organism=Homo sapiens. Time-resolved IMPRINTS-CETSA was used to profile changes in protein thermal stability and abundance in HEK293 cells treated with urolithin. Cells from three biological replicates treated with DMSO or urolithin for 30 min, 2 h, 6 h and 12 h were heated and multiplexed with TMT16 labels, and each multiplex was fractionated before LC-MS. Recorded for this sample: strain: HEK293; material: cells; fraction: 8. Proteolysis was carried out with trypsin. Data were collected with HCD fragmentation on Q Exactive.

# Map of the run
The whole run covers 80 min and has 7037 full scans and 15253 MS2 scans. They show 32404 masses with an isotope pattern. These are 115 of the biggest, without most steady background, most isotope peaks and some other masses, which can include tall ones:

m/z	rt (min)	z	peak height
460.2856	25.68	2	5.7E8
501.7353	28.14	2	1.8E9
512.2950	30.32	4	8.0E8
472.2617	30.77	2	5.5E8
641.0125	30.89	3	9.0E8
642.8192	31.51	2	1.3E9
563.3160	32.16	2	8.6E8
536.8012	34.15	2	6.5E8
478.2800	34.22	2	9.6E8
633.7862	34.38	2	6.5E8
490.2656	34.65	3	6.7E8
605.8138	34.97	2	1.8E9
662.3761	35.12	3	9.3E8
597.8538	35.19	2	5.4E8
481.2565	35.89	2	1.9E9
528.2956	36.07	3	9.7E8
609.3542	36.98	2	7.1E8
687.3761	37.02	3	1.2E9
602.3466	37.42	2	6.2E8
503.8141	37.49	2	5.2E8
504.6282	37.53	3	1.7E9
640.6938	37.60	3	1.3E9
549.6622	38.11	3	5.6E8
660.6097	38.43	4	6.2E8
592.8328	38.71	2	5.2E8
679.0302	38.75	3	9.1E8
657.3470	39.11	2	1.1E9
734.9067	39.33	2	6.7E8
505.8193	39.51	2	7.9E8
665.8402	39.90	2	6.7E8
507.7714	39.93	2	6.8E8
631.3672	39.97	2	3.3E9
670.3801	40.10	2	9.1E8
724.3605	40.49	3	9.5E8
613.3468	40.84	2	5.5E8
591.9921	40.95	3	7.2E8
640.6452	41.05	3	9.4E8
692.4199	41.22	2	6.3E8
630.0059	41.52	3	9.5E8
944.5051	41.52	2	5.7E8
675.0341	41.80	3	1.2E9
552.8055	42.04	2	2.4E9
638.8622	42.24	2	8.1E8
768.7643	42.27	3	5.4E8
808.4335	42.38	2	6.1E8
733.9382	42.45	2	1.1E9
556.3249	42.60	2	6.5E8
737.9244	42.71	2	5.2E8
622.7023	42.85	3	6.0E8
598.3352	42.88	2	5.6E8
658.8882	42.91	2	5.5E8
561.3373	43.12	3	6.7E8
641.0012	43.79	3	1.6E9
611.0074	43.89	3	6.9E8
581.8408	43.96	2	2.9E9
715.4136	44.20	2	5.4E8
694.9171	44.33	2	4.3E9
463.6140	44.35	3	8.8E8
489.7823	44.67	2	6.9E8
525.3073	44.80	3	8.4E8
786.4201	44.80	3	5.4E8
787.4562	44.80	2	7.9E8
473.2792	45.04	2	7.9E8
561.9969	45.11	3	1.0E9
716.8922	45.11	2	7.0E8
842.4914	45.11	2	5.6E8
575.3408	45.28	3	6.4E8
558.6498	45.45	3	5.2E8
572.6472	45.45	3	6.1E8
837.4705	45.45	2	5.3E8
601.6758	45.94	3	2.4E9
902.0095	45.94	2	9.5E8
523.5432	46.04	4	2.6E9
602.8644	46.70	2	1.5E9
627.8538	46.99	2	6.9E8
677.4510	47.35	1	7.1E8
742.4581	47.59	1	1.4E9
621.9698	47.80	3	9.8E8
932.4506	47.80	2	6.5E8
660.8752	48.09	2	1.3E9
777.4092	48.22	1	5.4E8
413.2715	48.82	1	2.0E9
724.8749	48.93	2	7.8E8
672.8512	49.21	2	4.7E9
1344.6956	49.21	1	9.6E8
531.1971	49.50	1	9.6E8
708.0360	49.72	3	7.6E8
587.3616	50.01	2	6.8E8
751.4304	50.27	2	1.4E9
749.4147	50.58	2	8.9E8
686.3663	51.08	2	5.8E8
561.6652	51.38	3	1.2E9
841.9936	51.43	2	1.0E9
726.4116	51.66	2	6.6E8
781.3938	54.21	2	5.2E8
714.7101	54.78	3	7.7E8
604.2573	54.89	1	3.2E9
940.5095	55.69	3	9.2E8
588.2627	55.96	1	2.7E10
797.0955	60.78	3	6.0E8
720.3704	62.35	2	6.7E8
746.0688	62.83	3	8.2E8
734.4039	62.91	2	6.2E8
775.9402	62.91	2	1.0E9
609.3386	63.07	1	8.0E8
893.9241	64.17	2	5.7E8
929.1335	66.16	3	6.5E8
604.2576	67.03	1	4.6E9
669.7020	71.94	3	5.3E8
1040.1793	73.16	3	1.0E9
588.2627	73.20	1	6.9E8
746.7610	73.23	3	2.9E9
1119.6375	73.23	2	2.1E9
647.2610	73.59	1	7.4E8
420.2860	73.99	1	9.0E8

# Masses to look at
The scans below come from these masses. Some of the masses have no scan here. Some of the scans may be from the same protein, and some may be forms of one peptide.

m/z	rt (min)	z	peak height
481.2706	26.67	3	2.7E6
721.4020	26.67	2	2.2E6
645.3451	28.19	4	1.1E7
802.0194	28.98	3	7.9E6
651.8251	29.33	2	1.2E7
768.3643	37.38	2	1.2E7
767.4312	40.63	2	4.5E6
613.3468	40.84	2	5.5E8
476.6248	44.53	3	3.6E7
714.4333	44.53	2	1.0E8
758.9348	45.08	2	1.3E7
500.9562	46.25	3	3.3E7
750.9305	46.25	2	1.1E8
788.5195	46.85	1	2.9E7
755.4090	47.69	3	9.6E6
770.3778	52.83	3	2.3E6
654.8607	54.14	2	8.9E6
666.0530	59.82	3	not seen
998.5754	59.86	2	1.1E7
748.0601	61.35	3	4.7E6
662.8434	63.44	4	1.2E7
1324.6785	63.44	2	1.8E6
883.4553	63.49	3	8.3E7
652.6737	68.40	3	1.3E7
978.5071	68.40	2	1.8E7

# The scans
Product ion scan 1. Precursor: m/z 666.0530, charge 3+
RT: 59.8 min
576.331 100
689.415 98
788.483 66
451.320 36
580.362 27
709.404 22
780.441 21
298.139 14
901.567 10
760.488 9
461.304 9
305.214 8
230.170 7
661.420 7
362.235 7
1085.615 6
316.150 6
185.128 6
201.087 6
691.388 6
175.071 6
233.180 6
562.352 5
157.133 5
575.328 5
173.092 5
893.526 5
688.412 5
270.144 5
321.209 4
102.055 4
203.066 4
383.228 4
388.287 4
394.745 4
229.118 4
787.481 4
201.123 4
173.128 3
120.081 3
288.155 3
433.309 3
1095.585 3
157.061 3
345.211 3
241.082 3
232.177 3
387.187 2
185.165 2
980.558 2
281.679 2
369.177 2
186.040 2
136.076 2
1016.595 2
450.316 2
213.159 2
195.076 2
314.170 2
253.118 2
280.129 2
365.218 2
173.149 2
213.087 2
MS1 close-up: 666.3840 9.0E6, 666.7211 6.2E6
Explained peaks: 102.055 imm(E) | 157.133 int LA-CO | 173.092 int AE-CO | 173.128 int SL-CO | 175.071 int N[Deamidated]S-CO | 185.128 int LA | 185.165 int LV-CO | 201.087 int AE | 201.123 int SL | 203.066 int N[Deamidated]S | 213.159 int LV | 229.118 int DL | 281.679 y2-H2O++ | 298.139 int LN[Deamidated]S-H2O | 305.214 whole tag | 314.170 int LAE | 316.150 int LN[Deamidated]S | 362.235 b1 | 387.187 int N[Deamidated]SLA | 433.309 a2 | 451.320 y1 | 461.304 b2 | 562.352 y2-H2O | 576.331 b3 | 580.362 y2 | 661.420 a4 | 689.415 b4 | 691.388 y3-H2O | 709.404 y3 | 760.488 a5 | 780.441 y4 | 788.483 b5 | 893.526 y5 | 901.567 b6 | 980.558 y6 | 1016.595 b7 | 1085.615 b8-H2O | 1095.585 y7
Candidates, best first:
#1 [TMTpro]-GVDLVLN[Deamidated]SLAEEK[TMTpro] (confidence 99%)

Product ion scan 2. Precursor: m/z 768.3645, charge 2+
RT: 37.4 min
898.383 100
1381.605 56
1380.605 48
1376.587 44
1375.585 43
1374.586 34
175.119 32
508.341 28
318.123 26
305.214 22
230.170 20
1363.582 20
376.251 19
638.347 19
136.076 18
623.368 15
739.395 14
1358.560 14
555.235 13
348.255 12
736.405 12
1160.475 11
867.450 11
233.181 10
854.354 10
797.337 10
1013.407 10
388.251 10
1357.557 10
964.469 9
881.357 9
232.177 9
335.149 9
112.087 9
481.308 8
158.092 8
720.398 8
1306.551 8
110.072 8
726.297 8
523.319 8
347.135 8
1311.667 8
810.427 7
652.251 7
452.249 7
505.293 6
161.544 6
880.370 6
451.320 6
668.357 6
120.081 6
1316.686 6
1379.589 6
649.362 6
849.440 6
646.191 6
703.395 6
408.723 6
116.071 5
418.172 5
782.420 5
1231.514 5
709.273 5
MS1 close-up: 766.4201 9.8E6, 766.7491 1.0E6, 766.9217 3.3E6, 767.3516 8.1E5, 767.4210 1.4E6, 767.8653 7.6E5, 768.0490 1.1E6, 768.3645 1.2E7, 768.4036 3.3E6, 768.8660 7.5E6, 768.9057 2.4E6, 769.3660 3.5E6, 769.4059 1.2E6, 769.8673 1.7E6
Explained peaks: 112.087 imm(R-NH3) | 120.081 imm(F) | 136.076 imm(Y) | 158.092 y1-NH3 | 175.119 y1 | 305.214 whole tag | 318.123 y2-NH3 | 335.149 y2 | 348.255 a1 | 376.251 b1 | 523.319 b2 | 555.235 y4 | 638.347 b3 | 652.251 y5-NH3 | 709.273 y6-NH3 | 726.297 y6 | 739.395 b4 | 797.337 y7 | 810.427 b5 | 849.440 b6-H2O | 867.450 b6 | 880.370 y8-H2O | 881.357 y8-NH3 | 898.383 y8 | 964.469 b7-NH3 | 1013.407 y9 | 1160.475 y10
Candidates, best first:
#1 [TMTpro]-AFDTAGNGYC[Carbamidomethyl]R (confidence 99%)

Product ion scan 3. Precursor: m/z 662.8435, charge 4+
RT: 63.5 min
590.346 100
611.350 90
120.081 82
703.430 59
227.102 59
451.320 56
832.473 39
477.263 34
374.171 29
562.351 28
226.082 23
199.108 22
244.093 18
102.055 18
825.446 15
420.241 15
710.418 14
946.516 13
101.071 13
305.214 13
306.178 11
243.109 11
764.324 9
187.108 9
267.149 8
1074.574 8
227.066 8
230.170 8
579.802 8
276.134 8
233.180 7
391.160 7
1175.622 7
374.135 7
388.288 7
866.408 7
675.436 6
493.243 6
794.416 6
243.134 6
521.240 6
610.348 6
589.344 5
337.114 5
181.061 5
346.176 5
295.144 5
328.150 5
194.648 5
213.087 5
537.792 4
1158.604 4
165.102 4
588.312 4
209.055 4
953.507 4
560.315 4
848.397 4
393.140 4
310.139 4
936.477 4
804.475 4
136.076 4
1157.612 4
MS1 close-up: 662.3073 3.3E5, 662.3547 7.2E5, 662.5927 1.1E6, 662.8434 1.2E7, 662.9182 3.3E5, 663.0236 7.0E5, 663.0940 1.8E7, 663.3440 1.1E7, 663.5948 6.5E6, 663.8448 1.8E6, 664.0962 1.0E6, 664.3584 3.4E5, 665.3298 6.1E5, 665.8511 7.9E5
Explained peaks: 101.071 imm(Q) | 102.055 imm(E) | 120.081 imm(F) | 199.108 int TP | 226.082 int EN-H2O | 227.102 int PE | 243.109 int NQ | 243.134 int LE | 244.093 int EN | 267.149 int FF-CO | 276.134 int FQ | 295.144 int FF | 305.214 whole tag | 306.178 y2++ | 310.139 int TPE-H2O | 328.150 int TPE | 374.171 int PEF | 391.160 int FQD | 420.241 b1 | 451.320 y1 | 477.263 b2 | 521.240 int PEFF | 562.351 a3 | 590.346 b3 | 611.350 y2 | 675.436 a4 | 703.430 b4 | 710.418 y3 | 764.324 int PEFFQD | 804.475 a5 | 825.446 y4 | 832.473 b5 | 936.477 y5-NH3 | 946.516 b6 | 953.507 y5 | 1074.574 b7 | 1157.612 b8-H2O | 1158.604 b8-NH3 | 1175.622 b8
Candidates, best first:
#1 [TMTpro]-DGLLENQTPEFFQDVC[Carbamidomethyl]K[TMTpro] (confidence 99%)

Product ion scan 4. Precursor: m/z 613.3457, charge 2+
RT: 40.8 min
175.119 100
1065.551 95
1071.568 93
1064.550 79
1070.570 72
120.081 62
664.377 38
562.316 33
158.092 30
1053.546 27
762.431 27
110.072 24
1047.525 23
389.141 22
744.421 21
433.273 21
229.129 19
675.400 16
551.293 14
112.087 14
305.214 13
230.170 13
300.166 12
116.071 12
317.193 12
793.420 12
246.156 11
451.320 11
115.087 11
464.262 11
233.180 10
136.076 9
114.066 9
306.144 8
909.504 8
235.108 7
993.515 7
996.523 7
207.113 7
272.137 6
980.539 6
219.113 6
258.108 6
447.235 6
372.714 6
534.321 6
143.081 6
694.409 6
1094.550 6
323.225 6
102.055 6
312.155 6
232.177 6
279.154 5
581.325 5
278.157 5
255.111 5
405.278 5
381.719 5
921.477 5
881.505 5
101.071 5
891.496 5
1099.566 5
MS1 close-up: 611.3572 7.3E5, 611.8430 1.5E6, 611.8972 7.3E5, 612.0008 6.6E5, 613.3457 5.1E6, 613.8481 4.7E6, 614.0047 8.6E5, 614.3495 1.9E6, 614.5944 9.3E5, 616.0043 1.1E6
Explained peaks: 101.071 imm(Q) | 102.055 imm(E) | 112.087 imm(R-NH3) | 115.087 int AA-CO | 120.081 imm(F) | 143.081 int AA | 158.092 y1-NH3 | 175.119 y1 | 207.113 int SF-CO | 219.113 int FA | 229.129 y2-NH3 | 235.108 int SF | 246.156 y2 | 300.166 y3-NH3 | 305.214 whole tag | 306.144 int SFA | 317.193 y3 | 405.278 a1 | 433.273 b1 | 447.235 y4-NH3 | 464.262 y4 | 534.321 a2 | 551.293 y5 | 562.316 b2 | 664.377 y6 | 675.400 b3 | 744.421 b4-H2O | 762.431 b4 | 793.420 y7 | 881.505 a5 | 891.496 b5-H2O | 909.504 b5 | 980.539 b6
Candidates, best first:
#1 [TMTpro]-QELSFAAR (confidence 99%)

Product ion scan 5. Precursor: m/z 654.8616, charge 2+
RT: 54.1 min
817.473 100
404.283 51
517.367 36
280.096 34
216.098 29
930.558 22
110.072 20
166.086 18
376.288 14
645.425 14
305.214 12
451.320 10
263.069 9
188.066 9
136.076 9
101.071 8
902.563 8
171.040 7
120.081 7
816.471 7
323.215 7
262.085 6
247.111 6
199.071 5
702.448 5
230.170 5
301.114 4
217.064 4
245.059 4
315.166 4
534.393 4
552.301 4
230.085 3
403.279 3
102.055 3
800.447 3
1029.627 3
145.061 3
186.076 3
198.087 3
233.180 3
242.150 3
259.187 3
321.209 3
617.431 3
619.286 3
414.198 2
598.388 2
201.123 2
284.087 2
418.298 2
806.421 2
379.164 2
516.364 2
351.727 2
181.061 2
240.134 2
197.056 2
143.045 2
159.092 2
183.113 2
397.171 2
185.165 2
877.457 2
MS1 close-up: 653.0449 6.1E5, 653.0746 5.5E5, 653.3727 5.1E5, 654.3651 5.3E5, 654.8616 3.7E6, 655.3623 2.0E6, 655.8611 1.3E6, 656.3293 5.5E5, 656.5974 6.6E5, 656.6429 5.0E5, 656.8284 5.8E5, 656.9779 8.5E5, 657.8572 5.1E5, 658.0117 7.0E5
Explained peaks: 101.071 imm(Q) | 216.098 y2-CH4SO | 242.150 int LQ | 247.111 int VM[Oxidation] | 262.085 y2-H2O | 263.069 y2-NH3 | 280.096 y2 | 301.114 int QGD | 305.214 whole tag | 315.166 y3-CH4SO | 376.288 a1 | 379.164 y3 | 404.283 b1 | 414.198 int LQGD | 517.367 b2 | 617.431 a3 | 645.425 b3 | 702.448 b4 | 800.447 b5-NH3 | 817.473 b5 | 902.563 a6 | 930.558 b6 | 1029.627 b7
Candidates, best first:
#1 [TMTpro]-VLQGDLVM[Oxidation]N (confidence 99%)

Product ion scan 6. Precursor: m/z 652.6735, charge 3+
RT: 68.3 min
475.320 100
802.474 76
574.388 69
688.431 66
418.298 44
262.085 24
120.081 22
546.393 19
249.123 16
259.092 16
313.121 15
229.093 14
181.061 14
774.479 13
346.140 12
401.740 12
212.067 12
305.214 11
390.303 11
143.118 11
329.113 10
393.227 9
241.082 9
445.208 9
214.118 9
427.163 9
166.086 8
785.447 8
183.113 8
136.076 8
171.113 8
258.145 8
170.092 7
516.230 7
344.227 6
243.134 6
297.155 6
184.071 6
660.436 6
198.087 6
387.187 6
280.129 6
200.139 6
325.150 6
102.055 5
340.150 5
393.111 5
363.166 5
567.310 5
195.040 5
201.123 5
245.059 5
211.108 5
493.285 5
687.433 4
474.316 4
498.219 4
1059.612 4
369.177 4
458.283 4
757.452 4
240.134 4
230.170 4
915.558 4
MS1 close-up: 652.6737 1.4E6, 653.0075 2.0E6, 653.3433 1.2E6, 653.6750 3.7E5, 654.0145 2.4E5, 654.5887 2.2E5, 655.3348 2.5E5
Explained peaks: 102.055 imm(E) | 120.081 imm(F) | 143.118 int GI-CO | 166.086 y1 | 171.113 int GI | 183.113 int IS-H2O | 201.123 int IS | 214.118 int VN | 229.093 int NN | 240.134 int ISG-H2O | 241.082 int EE-H2O | 243.134 int IE | 249.123 y2-CH4SO | 258.145 int ISG | 259.092 int EE | 262.085 int NM[Oxidation] | 305.214 whole tag | 313.121 y2 | 363.166 y3-CH4SO | 387.187 int SGIE | 390.303 a1 | 418.298 b1 | 427.163 y3 | 475.320 b2 | 546.393 a3 | 574.388 b3 | 660.436 a4 | 688.431 b4 | 774.479 a5 | 785.447 b5-NH3 | 802.474 b5 | 915.558 b6 | 1059.612 b8
Candidates, best first:
#1 [TMTpro]-LGVNNISGIEEVNM[Oxidation]F (confidence 99%)

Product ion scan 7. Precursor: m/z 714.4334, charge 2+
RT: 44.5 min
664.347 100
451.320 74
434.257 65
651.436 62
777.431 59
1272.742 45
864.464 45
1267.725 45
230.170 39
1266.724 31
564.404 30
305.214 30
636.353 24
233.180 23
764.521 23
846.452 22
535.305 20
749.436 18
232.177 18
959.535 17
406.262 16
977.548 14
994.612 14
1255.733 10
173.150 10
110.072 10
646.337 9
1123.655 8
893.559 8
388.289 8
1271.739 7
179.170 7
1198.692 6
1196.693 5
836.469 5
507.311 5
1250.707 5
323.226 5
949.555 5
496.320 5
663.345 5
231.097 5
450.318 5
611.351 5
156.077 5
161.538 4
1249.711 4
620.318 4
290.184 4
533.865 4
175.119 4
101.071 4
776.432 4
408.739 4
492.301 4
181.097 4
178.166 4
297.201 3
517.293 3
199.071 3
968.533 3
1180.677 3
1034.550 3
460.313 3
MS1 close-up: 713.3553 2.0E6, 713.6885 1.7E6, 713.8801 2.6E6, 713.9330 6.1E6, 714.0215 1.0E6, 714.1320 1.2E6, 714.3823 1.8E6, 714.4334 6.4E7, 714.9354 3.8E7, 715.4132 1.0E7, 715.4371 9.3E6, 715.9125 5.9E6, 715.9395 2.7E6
Explained peaks: 231.097 int TE | 305.214 whole tag | 406.262 a1 | 434.257 b1 | 451.320 y1 | 507.311 a2 | 517.293 b2-H2O | 535.305 b2 | 564.404 y2 | 636.353 a3 | 646.337 b3-H2O | 651.436 y3 | 664.347 b3 | 749.436 a4 | 764.521 y4 | 777.431 b4 | 836.469 a5 | 846.452 b5-H2O | 864.464 b5 | 893.559 y5 | 949.555 a6 | 959.535 b6-H2O | 977.548 b6 | 994.612 y6
Candidates, best first:
#1 [TMTpro]-ETEISLK[TMTpro] (confidence 90%)
#2 [TMTpro]-ETELSLK[TMTpro] (confidence 5%)
I/L variants: identical fragment masses.

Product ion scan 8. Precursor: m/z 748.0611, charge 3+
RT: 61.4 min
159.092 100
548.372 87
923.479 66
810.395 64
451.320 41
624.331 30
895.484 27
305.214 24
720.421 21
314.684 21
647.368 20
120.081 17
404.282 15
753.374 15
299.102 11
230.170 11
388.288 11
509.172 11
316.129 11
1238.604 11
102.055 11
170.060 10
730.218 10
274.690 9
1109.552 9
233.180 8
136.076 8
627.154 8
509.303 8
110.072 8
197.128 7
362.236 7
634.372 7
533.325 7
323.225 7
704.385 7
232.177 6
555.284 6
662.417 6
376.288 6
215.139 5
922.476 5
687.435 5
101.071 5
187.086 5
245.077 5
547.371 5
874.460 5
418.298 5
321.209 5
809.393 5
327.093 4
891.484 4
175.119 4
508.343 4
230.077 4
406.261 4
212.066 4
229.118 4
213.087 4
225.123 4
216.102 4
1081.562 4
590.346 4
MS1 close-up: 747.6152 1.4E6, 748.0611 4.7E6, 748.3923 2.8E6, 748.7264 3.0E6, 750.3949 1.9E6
Explained peaks: 102.055 imm(E) | 120.081 imm(F) | 159.092 imm(W) | 229.118 int ID | 230.077 int DN | 245.077 int N[Deamidated]E | 274.690 y2++ | 305.214 whole tag | 316.129 int WE | 362.236 b1 | 451.320 y1 | 509.303 b2 | 548.372 y2 | 624.331 b3 | 662.417 y3 | 753.374 b4 | 810.395 b5 | 874.460 y5-NH3 | 891.484 y5 | 895.484 a6 | 923.479 b6 | 1081.562 a7 | 1109.552 b7 | 1238.604 b8
Candidates, best first:
#1 [TMTpro]-GFN[Deamidated]EGLWEIDNNPK[TMTpro] (confidence 99%)

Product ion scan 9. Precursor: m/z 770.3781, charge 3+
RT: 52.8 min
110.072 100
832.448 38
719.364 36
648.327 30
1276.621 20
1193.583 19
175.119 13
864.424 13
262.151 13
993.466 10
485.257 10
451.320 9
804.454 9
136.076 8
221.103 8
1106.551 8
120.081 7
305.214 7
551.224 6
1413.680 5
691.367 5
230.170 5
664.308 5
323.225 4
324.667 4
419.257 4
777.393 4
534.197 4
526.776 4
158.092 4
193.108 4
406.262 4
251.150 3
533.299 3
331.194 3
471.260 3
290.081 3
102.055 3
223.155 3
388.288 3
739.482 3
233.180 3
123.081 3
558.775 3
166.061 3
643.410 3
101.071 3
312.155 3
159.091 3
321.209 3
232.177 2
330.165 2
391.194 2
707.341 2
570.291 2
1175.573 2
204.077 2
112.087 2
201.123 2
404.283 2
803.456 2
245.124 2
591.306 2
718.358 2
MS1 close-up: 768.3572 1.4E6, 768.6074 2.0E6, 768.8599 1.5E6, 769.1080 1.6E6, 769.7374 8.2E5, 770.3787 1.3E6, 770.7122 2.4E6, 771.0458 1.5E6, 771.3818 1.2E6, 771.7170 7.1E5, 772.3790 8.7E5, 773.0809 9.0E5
Explained peaks: 102.055 imm(E) | 110.072 imm(H) | 112.087 imm(R-NH3) | 158.092 y1-NH3 | 175.119 y1 | 201.123 int SL | 223.155 int LH-CO | 245.124 y2-NH3 | 251.150 int LH | 262.151 y2 | 290.081 int C[Carbamidomethyl]E | 305.214 whole tag | 312.155 int SLE-H2O | 330.165 int SLE | 391.194 y3 | 419.257 b1 | 485.257 b6++ | 533.299 b2 | 534.197 y4-NH3 | 551.224 y4 | 558.775 b7++ | 648.327 b3 | 664.308 y5 | 691.367 a4 | 719.364 b4 | 777.393 y6 | 804.454 a5 | 832.448 b5 | 864.424 y7 | 993.466 y8 | 1106.551 y9 | 1175.573 y10-H2O | 1193.583 y10 | 1276.621 y11-CH4SO | 1413.680 y12-CH4SO
Candidates, best first:
#1 [TMTpro]-NNDALHM[Oxidation]SLESLIC[Carbamidomethyl]ESR (confidence 99%)

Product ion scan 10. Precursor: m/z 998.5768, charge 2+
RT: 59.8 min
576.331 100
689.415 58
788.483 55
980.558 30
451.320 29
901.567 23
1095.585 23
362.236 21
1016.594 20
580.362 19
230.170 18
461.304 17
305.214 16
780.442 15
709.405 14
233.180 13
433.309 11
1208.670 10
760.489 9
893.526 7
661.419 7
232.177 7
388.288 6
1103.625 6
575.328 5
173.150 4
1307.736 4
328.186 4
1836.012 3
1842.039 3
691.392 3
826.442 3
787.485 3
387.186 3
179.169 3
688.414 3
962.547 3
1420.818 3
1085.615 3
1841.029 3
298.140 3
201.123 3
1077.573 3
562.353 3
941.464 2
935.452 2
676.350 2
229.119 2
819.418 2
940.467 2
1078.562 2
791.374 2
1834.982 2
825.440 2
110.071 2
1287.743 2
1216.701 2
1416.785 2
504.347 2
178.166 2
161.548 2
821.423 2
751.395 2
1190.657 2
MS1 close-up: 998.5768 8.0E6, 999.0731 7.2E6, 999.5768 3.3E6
The same neutral mass as scan 1, at another charge and at about the same time. The peaks in common include that scan's b7, y1, y2, y3, y4, y5, y6 and y7.
Explained peaks: 201.123 int SL | 229.119 int DL | 305.214 whole tag | 328.186 int VDL | 362.236 b1 | 387.186 int N[Deamidated]SLA | 433.309 a2 | 451.320 y1 | 461.304 b2 | 562.353 y2-H2O | 576.331 b3 | 580.362 y2 | 661.419 a4 | 689.415 b4 | 691.392 y3-H2O | 709.405 y3 | 760.489 a5 | 780.442 y4 | 788.483 b5 | 893.526 y5 | 901.567 b6 | 962.547 y6-H2O | 980.558 y6 | 1016.594 b7 | 1077.573 y7-H2O | 1078.562 y7-NH3 | 1085.615 b8-H2O | 1095.585 y7 | 1103.625 b8 | 1190.657 y8-H2O | 1208.670 y8 | 1216.701 b9 | 1287.743 b10 | 1307.736 y9 | 1416.785 b11 | 1420.818 y10
Candidates, best first:
#1 [TMTpro]-GVDLVLN[Deamidated]SLAEEK[TMTpro] (confidence 99%)

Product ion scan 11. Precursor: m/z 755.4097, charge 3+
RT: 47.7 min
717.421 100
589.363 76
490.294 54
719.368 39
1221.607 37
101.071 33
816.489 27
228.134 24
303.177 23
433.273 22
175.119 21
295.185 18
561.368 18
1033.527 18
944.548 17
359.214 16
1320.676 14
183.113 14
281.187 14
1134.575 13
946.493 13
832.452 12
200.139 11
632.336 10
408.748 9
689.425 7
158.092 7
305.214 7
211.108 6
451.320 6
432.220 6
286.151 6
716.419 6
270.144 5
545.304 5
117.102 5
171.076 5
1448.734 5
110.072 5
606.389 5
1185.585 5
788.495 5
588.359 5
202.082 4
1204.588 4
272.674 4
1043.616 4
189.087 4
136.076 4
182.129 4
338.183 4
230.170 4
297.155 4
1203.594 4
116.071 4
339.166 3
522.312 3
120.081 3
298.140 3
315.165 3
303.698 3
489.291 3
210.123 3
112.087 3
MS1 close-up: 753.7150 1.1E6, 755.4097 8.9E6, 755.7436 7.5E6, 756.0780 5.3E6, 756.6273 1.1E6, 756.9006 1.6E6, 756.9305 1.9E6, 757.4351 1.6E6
Explained peaks: 101.071 imm(Q) | 112.087 imm(R-NH3) | 158.092 y1-NH3 | 171.076 int ST-H2O | 175.119 y1 | 189.087 int ST | 200.139 int VQ-CO | 202.082 int SN | 228.134 int VQ | 286.151 y3-NH3 | 297.155 int QVS-H2O | 303.177 y3 | 305.214 whole tag | 315.165 int QVS | 432.220 y4 | 433.273 b1 | 490.294 b2 | 545.304 y5 | 561.368 a3 | 589.363 b3 | 632.336 y6 | 689.425 a4 | 717.421 b4 | 719.368 y7 | 788.495 a5 | 816.489 b5 | 832.452 y8 | 944.548 b6 | 946.493 y9 | 1033.527 y10 | 1043.616 b7 | 1134.575 y11 | 1203.594 y12-H2O | 1204.588 y12-NH3 | 1221.607 y12 | 1320.676 y13 | 1448.734 y14
Candidates, best first:
#1 [TMTpro]-QGVQVQVSTSNISSLEGAR (confidence 99%)

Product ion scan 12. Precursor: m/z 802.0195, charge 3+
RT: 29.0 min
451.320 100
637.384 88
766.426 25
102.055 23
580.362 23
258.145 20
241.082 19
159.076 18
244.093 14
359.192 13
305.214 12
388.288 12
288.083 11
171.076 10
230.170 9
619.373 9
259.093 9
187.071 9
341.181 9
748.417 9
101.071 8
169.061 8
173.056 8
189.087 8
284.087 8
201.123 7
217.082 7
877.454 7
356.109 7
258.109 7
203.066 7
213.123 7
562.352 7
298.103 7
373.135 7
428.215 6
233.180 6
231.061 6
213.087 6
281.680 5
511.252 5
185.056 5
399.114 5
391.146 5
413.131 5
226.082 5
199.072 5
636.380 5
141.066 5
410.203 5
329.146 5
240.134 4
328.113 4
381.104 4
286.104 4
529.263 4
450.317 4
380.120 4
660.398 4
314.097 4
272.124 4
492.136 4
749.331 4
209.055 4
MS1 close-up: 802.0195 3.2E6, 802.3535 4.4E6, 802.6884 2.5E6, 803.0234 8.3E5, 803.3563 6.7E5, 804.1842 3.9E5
Explained peaks: 101.071 imm(Q) | 102.055 imm(E) | 141.066 b2-H2O | 159.076 b2 | 169.061 int EG-H2O | 171.076 int TS-H2O | 173.056 int GD | 185.056 int SD-H2O | 187.071 int EG | 189.087 int TS | 199.072 int SE-H2O | 201.123 int VT | 203.066 int SD | 217.082 int SE | 231.061 int DD | 240.134 b3-H2O | 241.082 int EE-H2O | 244.093 int DQ | 258.109 int QE | 258.145 b3 | 259.093 int EE | 281.680 y2-H2O++ | 288.083 int GDD | 305.214 whole tag | 341.181 b4-H2O | 359.192 b4 | 373.135 int DQE | 391.146 int STSD | 428.215 b5-H2O | 451.320 y1 | 529.263 b6-H2O | 562.352 y2-H2O | 580.362 y2 | 619.373 y3-H2O | 637.384 y3 | 748.417 y4-H2O | 749.331 b8 | 766.426 y4 | 877.454 y5-NH3
Candidates, best first:
#1 TGVTSTSDSEEEGDDQEGEK[TMTpro] (confidence 90%)

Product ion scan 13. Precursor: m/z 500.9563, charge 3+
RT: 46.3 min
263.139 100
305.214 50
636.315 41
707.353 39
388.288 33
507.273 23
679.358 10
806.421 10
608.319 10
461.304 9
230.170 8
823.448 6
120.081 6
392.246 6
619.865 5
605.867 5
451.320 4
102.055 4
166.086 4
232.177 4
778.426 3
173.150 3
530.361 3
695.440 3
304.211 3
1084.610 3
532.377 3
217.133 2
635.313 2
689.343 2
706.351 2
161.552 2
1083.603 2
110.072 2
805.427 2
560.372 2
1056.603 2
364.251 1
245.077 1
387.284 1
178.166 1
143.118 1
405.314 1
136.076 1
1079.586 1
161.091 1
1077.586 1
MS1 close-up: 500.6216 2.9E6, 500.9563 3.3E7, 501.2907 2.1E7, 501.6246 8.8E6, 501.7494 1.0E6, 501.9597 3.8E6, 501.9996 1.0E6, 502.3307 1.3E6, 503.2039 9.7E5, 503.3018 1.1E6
Explained peaks: 102.055 imm(E) | 120.081 imm(F) | 166.086 y1 | 245.077 int DE | 263.139 y2 | 305.214 whole tag | 364.251 a1 | 392.246 b1 | 507.273 b2 | 530.361 int K[TMTpro]P | 532.377 int VK[TMTpro] | 608.319 a3 | 619.865 b6++ | 636.315 b3 | 679.358 a4 | 689.343 b4-H2O | 695.440 y3 | 707.353 b4 | 778.426 a5 | 806.421 b5
Candidates, best first:
#1 [TMTpro]-SDEAVK[TMTpro]PF (confidence 99%)

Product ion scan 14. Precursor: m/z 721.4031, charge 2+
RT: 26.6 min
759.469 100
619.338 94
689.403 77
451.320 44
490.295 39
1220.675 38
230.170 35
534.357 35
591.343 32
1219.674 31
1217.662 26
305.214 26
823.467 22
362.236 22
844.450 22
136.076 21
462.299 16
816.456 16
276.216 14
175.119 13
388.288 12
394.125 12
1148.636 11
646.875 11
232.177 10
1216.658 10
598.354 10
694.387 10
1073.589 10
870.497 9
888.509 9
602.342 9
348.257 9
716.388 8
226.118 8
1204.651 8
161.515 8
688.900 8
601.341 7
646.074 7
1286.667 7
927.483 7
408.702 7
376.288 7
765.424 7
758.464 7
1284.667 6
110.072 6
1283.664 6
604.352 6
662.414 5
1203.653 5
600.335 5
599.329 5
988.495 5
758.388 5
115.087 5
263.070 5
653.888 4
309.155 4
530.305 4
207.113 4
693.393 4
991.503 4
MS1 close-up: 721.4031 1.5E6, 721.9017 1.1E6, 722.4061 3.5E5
Explained peaks: 305.214 whole tag | 362.236 b1 | 451.320 y1 | 462.299 a2 | 490.295 b2 | 534.357 y2-CH4SO | 591.343 a3 | 598.354 y2 | 619.338 b3 | 662.414 y3-CH4SO | 689.403 prec-CH4SO++ | 716.388 b4 | 759.469 y4-CH4SO | 816.456 a5 | 823.467 y4 | 844.450 b5 | 888.509 y5-CH4SO | 927.483 b6-CH4SO
Candidates, best first:
#1 [TMTpro]-GQEPQM[Oxidation]K[TMTpro] (confidence 99%)

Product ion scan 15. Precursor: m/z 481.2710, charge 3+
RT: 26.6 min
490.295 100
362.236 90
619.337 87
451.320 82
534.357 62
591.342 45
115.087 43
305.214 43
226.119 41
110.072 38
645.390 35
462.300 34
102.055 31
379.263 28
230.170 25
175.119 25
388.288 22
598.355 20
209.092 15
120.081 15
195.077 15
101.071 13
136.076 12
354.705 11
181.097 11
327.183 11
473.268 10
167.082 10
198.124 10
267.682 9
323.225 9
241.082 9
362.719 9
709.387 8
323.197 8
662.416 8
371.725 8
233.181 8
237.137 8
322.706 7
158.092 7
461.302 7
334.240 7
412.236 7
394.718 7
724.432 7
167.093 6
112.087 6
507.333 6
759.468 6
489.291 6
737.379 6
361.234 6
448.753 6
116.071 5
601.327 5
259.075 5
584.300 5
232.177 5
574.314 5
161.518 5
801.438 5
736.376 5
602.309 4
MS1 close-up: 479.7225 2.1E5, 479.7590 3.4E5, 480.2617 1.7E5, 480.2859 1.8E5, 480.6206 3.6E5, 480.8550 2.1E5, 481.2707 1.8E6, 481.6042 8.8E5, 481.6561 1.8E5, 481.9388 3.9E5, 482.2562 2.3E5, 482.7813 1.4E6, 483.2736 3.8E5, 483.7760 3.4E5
The same neutral mass as scan 14, in a different charge state and at about the same time. Recurring here: that scan's b1, b2, b3, y1 and y2.
Explained peaks: 101.071 imm(Q) | 102.055 imm(E) | 198.124 int PQ-CO | 226.119 int PQ | 305.214 whole tag | 334.240 a1 | 362.236 b1 | 412.236 y4++ | 451.320 y1 | 462.300 a2 | 473.268 b2-NH3 | 490.295 b2 | 534.357 y2-CH4SO | 591.342 a3 | 598.355 y2 | 601.327 b3-H2O | 602.309 b3-NH3 | 619.337 b3 | 662.416 y3-CH4SO | 709.387 y3-NH3 | 759.468 y4-CH4SO
Candidates, best first:
#1 [TMTpro]-GQEPQM[Oxidation]K[TMTpro] (confidence 99%)

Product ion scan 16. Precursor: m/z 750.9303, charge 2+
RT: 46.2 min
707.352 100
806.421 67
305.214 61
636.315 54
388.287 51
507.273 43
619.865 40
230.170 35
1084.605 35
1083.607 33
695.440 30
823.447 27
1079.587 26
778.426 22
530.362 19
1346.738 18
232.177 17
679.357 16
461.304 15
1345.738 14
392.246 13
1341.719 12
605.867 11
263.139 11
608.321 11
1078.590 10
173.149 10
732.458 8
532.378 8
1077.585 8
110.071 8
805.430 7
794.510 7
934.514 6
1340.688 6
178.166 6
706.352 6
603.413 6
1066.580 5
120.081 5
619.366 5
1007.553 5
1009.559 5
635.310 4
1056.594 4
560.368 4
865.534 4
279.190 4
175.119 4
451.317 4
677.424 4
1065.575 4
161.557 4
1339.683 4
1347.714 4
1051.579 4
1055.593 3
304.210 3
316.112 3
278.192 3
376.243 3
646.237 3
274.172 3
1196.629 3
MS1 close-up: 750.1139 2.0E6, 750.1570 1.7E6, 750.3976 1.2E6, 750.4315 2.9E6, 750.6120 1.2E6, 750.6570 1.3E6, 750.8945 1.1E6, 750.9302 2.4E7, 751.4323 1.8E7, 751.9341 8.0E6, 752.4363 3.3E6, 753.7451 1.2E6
Same neutral mass as scan 13, in a different charge state and at about the same time. Shared peaks include that scan's b1, b2, b3, b4, b5, b6++, y2 and y3.
Explained peaks: 120.081 imm(F) | 263.139 y2 | 305.214 whole tag | 316.112 int DEA | 392.246 b1 | 507.273 b2 | 603.413 int AVK[TMTpro] | 608.321 a3 | 619.865 b6++ | 636.315 b3 | 679.357 a4 | 695.440 y3 | 707.352 b4 | 732.458 int EAVK[TMTpro] | 778.426 a5 | 794.510 y4 | 806.421 b5
Candidates, best first:
#1 [TMTpro]-SDEAVK[TMTpro]PF (confidence 99%)

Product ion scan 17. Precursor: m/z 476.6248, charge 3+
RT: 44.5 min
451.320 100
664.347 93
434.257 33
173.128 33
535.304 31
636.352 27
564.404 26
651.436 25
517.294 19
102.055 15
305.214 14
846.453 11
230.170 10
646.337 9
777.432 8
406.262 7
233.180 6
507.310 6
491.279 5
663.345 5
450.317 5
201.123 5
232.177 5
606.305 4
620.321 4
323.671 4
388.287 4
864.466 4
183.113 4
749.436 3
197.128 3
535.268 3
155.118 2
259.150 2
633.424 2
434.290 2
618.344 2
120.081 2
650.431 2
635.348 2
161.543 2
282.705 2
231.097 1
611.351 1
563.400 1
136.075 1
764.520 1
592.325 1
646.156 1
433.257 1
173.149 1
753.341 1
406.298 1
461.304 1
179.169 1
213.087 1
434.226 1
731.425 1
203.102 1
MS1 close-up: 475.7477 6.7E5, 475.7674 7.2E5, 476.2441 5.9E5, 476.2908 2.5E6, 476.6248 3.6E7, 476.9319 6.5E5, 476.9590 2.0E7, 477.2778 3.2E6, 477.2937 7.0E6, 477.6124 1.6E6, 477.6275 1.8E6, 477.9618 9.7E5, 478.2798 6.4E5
Same neutral mass as scan 7, at another charge and at about the same time. Shared peaks include that scan's b2, b3, b4, b5, y1, y2, y3 and y4.
Explained peaks: 102.055 imm(E) | 173.128 int IS-CO | 183.113 int IS-H2O | 201.123 int IS | 203.102 int TE-CO | 213.087 int TE-H2O | 231.097 int TE | 282.705 y2++ | 305.214 whole tag | 406.262 a1 | 434.257 b1 | 434.290 y1-NH3 | 451.320 y1 | 507.310 a2 | 517.294 b2-H2O | 535.304 b2 | 564.404 y2 | 633.424 y3-H2O | 636.352 a3 | 646.337 b3-H2O | 651.436 y3 | 664.347 b3 | 749.436 a4 | 764.520 y4 | 777.432 b4 | 846.453 b5-H2O | 864.466 b5
Candidates, best first:
#1 [TMTpro]-ETEISLK[TMTpro] (confidence 90%)
#2 [TMTpro]-ETELSLK[TMTpro] (confidence 5%)
I/L variants: identical fragment masses.

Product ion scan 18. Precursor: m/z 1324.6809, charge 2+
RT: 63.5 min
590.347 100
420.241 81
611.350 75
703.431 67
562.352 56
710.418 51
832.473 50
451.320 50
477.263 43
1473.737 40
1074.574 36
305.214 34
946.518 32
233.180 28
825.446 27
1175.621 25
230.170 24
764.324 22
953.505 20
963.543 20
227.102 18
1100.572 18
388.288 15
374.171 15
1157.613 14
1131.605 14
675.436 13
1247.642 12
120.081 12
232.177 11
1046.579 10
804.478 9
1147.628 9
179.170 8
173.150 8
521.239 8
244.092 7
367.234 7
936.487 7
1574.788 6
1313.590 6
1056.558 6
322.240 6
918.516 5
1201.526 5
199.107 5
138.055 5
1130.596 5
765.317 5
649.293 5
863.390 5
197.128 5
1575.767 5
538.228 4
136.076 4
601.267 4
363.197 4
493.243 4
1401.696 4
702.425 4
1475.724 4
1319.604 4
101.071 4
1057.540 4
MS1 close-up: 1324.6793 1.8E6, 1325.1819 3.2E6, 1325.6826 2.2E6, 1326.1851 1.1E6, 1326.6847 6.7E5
Same neutral mass as scan 3, in a different charge state and at about the same time. Recurring here: scan 3's b6, b7, b8, y1, y2, y3, y4 and y5.
Explained peaks: 101.071 imm(Q) | 120.081 imm(F) | 199.107 int TP | 227.102 int PE | 244.092 int EN | 305.214 whole tag | 374.171 int PEF | 420.241 b1 | 451.320 y1 | 477.263 b2 | 521.239 int PEFF | 538.228 int FFQD | 562.352 a3 | 590.347 b3 | 611.350 y2 | 649.293 int PEFFQ | 675.436 a4 | 703.431 b4 | 710.418 y3 | 764.324 int PEFFQD | 804.478 a5 | 825.446 y4 | 832.473 b5 | 918.516 a6 | 946.518 b6 | 953.505 y5 | 1046.579 a7 | 1056.558 b7-H2O | 1057.540 b7-NH3 | 1074.574 b7 | 1100.572 y6 | 1147.628 a8 | 1157.613 b8-H2O | 1175.621 b8 | 1247.642 y7 | 1473.737 y9 | 1574.788 y10
Candidates, best first:
#1 [TMTpro]-DGLLENQTPEFFQDVC[Carbamidomethyl]K[TMTpro] (confidence 99%)

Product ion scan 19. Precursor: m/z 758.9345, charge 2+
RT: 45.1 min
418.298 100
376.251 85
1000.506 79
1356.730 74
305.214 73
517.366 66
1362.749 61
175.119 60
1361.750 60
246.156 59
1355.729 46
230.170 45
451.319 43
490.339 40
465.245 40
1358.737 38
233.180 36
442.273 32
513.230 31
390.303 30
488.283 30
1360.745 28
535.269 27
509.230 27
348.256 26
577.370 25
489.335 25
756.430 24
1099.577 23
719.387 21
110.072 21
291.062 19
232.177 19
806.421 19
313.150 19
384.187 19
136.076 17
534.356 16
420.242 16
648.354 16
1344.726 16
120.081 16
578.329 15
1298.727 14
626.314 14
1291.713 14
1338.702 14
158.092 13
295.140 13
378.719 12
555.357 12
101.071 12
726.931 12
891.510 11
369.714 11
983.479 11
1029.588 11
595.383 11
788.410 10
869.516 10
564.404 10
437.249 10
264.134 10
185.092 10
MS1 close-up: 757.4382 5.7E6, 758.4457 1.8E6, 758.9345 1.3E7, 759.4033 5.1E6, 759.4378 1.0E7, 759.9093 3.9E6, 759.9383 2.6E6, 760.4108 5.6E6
Explained peaks: 101.071 imm(Q) | 158.092 y1-NH3 | 175.119 y1 | 246.156 y2 | 295.140 int PSQ-H2O | 305.214 whole tag | 313.150 int PSQ | 384.187 int PSQA | 390.303 a1 | 418.298 b1 | 488.283 y4 | 513.230 int PSQAE | 517.366 b2 | 626.314 int PSQAEI | 983.479 y9-NH3 | 1000.506 y9 | 1029.588 b7 | 1099.577 y10
Candidates, best first:
#1 [TMTpro]-LVPSQAEIEAR (confidence 99%)

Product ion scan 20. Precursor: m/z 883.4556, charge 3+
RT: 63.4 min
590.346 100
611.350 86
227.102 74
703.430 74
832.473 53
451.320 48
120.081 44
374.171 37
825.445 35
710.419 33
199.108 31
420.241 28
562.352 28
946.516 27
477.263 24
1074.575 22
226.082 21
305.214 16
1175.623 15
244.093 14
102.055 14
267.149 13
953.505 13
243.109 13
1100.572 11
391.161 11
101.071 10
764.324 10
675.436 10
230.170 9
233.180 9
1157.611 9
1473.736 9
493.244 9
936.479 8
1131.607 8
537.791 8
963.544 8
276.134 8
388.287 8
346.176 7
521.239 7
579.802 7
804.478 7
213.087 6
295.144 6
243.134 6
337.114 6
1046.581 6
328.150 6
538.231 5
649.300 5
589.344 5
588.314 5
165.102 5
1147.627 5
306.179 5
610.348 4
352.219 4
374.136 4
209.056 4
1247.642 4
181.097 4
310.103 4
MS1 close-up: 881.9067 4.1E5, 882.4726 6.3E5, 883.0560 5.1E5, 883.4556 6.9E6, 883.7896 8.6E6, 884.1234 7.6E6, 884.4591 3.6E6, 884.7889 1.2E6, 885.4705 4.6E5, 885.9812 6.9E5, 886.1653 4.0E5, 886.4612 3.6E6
Same neutral mass as scan 3, at another charge and at about the same time. The peaks in common include scan 3's b7, b8, y1, y2, y2++, y3, y4 and y5.
Explained peaks: 101.071 imm(Q) | 102.055 imm(E) | 120.081 imm(F) | 181.097 int TP-H2O | 199.108 int TP | 226.082 int EN-H2O | 227.102 int PE | 243.109 int NQ | 243.134 int LE | 244.093 int EN | 267.149 int FF-CO | 276.134 int FQ | 295.144 int FF | 305.214 whole tag | 306.179 y2++ | 328.150 int TPE | 374.171 int PEF | 391.161 int FQD | 420.241 b1 | 451.320 y1 | 477.263 b2 | 521.239 int PEFF | 538.231 int FFQD | 562.352 a3 | 590.346 b3 | 611.350 y2 | 649.300 int PEFFQ | 675.436 a4 | 703.430 b4 | 710.419 y3 | 764.324 int PEFFQD | 804.478 a5 | 825.445 y4 | 832.473 b5 | 936.479 y5-NH3 | 946.516 b6 | 953.505 y5 | 1046.581 a7 | 1074.575 b7 | 1100.572 y6 | 1147.627 a8 | 1157.611 b8-H2O | 1175.623 b8 | 1247.642 y7 | 1473.736 y9
Candidates, best first:
#1 [TMTpro]-DGLLENQTPEFFQDVC[Carbamidomethyl]K[TMTpro] (confidence 99%)

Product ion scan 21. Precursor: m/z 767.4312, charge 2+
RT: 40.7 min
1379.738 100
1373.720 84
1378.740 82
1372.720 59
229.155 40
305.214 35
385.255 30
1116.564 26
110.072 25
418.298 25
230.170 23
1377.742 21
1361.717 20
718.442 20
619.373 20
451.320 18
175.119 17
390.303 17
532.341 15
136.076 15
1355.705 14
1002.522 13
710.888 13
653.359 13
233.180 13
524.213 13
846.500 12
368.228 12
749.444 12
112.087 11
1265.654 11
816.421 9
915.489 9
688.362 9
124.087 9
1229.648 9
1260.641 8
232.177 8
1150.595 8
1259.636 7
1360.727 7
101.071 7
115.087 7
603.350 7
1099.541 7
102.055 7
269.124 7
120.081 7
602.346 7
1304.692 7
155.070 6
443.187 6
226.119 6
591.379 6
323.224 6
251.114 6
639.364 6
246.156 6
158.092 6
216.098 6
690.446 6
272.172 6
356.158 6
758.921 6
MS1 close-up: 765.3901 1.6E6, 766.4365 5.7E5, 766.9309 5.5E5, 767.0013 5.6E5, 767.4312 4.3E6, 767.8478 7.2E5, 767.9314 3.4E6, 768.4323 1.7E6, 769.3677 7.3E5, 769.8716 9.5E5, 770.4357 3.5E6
Explained peaks: 101.071 imm(Q) | 102.055 imm(E) | 112.087 imm(R-NH3) | 229.155 y2 | 305.214 whole tag | 368.228 y3-NH3 | 385.255 y3 | 390.303 a1 | 418.298 b1 | 532.341 b2 | 591.379 a3 | 602.346 b3-NH3 | 619.373 b3 | 653.359 b9++ | 688.362 y6 | 690.446 a4 | 718.442 b4 | 758.921 prec-NH3++ | 816.421 y7 | 846.500 b5 | 915.489 y8 | 1002.522 y9 | 1099.541 y10-NH3 | 1116.564 y10
Candidates, best first:
#1 [TMTpro]-LNSVQSSERPL (confidence 99%)

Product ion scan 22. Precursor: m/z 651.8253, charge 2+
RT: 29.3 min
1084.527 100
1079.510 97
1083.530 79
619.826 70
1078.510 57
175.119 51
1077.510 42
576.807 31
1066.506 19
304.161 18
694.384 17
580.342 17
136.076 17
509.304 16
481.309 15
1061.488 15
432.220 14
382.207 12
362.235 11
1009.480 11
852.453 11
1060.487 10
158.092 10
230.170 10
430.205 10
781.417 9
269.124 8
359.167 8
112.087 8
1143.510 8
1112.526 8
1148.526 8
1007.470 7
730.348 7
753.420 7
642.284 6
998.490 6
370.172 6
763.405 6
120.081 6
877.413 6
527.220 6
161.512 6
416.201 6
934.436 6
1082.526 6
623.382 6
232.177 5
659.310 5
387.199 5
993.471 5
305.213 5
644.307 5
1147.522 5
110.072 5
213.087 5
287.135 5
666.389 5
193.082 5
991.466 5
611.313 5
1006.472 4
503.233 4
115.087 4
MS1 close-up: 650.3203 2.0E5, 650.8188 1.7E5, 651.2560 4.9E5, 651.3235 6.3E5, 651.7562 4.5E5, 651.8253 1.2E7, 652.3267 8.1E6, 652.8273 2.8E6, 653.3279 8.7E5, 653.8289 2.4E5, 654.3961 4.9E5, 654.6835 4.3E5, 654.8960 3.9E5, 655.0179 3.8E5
Explained peaks: 112.087 imm(R-NH3) | 120.081 imm(F) | 158.092 y1-NH3 | 175.119 y1 | 287.135 y2-NH3 | 304.161 y2 | 305.213 whole tag | 362.235 b1 | 387.199 y3-CH4SO | 481.309 a2 | 509.304 b2 | 580.342 b3 | 619.826 prec-CH4SO++ | 659.310 y6-CH4SO | 666.389 a4 | 694.384 b4 | 730.348 y7-CH4SO | 753.420 a5 | 763.405 b5-H2O | 781.417 b5 | 852.453 b6 | 877.413 y8-CH4SO
Candidates, best first:
#1 [TMTpro]-GFANSAM[Oxidation]ER (confidence 99%)

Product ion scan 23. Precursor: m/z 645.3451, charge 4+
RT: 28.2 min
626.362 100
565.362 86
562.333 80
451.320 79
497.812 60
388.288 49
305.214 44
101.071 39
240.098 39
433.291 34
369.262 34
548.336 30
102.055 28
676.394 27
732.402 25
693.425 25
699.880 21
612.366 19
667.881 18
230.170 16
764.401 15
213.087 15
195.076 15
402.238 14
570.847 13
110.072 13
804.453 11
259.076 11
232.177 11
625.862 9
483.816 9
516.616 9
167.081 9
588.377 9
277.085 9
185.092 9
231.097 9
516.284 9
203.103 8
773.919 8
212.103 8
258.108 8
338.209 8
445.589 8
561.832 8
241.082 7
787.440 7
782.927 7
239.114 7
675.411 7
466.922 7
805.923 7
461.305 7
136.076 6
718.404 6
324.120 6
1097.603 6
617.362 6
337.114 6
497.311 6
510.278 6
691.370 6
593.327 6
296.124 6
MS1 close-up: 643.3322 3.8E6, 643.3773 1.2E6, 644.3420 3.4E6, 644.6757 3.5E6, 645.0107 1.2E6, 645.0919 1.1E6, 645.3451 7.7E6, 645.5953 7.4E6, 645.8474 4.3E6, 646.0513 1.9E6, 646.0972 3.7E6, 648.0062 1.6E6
Explained peaks: 101.071 imm(Q) | 102.055 imm(E) | 203.103 int ET-CO | 213.087 int ET-H2O | 231.097 int ET | 240.098 int QE-H2O | 258.108 int QE | 259.076 int M[Oxidation]E-H2O | 277.085 int M[Oxidation]E | 305.214 whole tag | 369.262 b1++ | 433.291 b2++ | 451.320 y1 | 497.812 b3++ | 548.336 y2-NH3 | 562.333 b4++ | 565.362 y2 | 617.362 b5-H2O++ | 626.362 b5++ | 675.411 y3-H2O | 676.394 y3-NH3 | 691.370 b6-NH3++ | 693.425 y3 | 699.880 b6++ | 764.401 b7++ | 804.453 y4-NH3 | 805.923 b8-H2O++
Candidates, best first:
#1 [TMTpro]-K[TMTpro]QEEQM[Oxidation]ETEQQNK[TMTpro] (confidence 99%)

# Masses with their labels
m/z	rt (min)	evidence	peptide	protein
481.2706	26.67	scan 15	[TMTpro]-GQEPQM[Oxidation]K[TMTpro]	BTF3
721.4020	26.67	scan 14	[TMTpro]-GQEPQM[Oxidation]K[TMTpro]	BTF3
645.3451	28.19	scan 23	[TMTpro]-K[TMTpro]QEEQM[Oxidation]ETEQQNK[TMTpro]	PSIP1
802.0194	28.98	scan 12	TGVTSTSDSEEEGDDQEGEK[TMTpro]	PSIP1
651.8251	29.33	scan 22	[TMTpro]-GFANSAM[Oxidation]ER	FASN
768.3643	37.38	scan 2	[TMTpro]-AFDTAGNGYC[Carbamidomethyl]R	FASN
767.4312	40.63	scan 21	[TMTpro]-LNSVQSSERPL	FASN
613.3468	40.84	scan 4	[TMTpro]-QELSFAAR	FASN
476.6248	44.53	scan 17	[TMTpro]-ETEISLK[TMTpro]	PSIP1 (or a close relative)
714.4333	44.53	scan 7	[TMTpro]-ETEISLK[TMTpro]	PSIP1 (or a close relative)
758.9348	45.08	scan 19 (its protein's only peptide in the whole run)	[TMTpro]-LVPSQAEIEAR	ZFYVE19 (rests on one peptide)
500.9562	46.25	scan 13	[TMTpro]-SDEAVK[TMTpro]PF	FASN
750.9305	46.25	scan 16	[TMTpro]-SDEAVK[TMTpro]PF	FASN
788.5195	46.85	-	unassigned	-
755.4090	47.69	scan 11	[TMTpro]-QGVQVQVSTSNISSLEGAR	FASN
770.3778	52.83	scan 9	[TMTpro]-NNDALHM[Oxidation]SLESLIC[Carbamidomethyl]ESR	MYO6
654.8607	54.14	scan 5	[TMTpro]-VLQGDLVM[Oxidation]N	FASN
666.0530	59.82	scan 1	[TMTpro]-GVDLVLN[Deamidated]SLAEEK[TMTpro]	FASN
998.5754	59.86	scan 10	[TMTpro]-GVDLVLN[Deamidated]SLAEEK[TMTpro]	FASN
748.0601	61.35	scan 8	[TMTpro]-GFN[Deamidated]EGLWEIDNNPK[TMTpro]	PSIP1
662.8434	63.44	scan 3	[TMTpro]-DGLLENQTPEFFQDVC[Carbamidomethyl]K[TMTpro]	FASN
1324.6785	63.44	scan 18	[TMTpro]-DGLLENQTPEFFQDVC[Carbamidomethyl]K[TMTpro]	FASN
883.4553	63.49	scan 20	[TMTpro]-DGLLENQTPEFFQDVC[Carbamidomethyl]K[TMTpro]	FASN
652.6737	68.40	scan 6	[TMTpro]-LGVNNISGIEEVNM[Oxidation]F	BTF3
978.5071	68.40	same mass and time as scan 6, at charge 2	[TMTpro]-LGVNNISGIEEVNM[Oxidation]F	BTF3

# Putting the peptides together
- Scans 1, 2, 3, 4, 5, 10, 11, 13, 16, 18, 20, 21 and 22: 9 peptides of Fatty acid synthase (FASN, P49327). These scans cover residues 214-224, 523-530, 1496-1504, 1740-1752, 1935-1953, 1977-1993, 2035-2043, 2234-2244 and 2414-2421 of its 2511 residues.
- Scans 6, 14 and 15: 2 peptides of Transcription factor BTF3 (BTF3, P20290). These scans cover residues 40-46 and 95-109 of its 206 residues.
- Scans 7, 8, 12, 17 and 23: 4 peptides of PC4 and SFRS1-interacting protein (PSIP1, O75475). These scans cover residues 76-89, 267-286, 317-329 and 518-524 of its 530 residues. 1 of the peptides could also come from a close relative.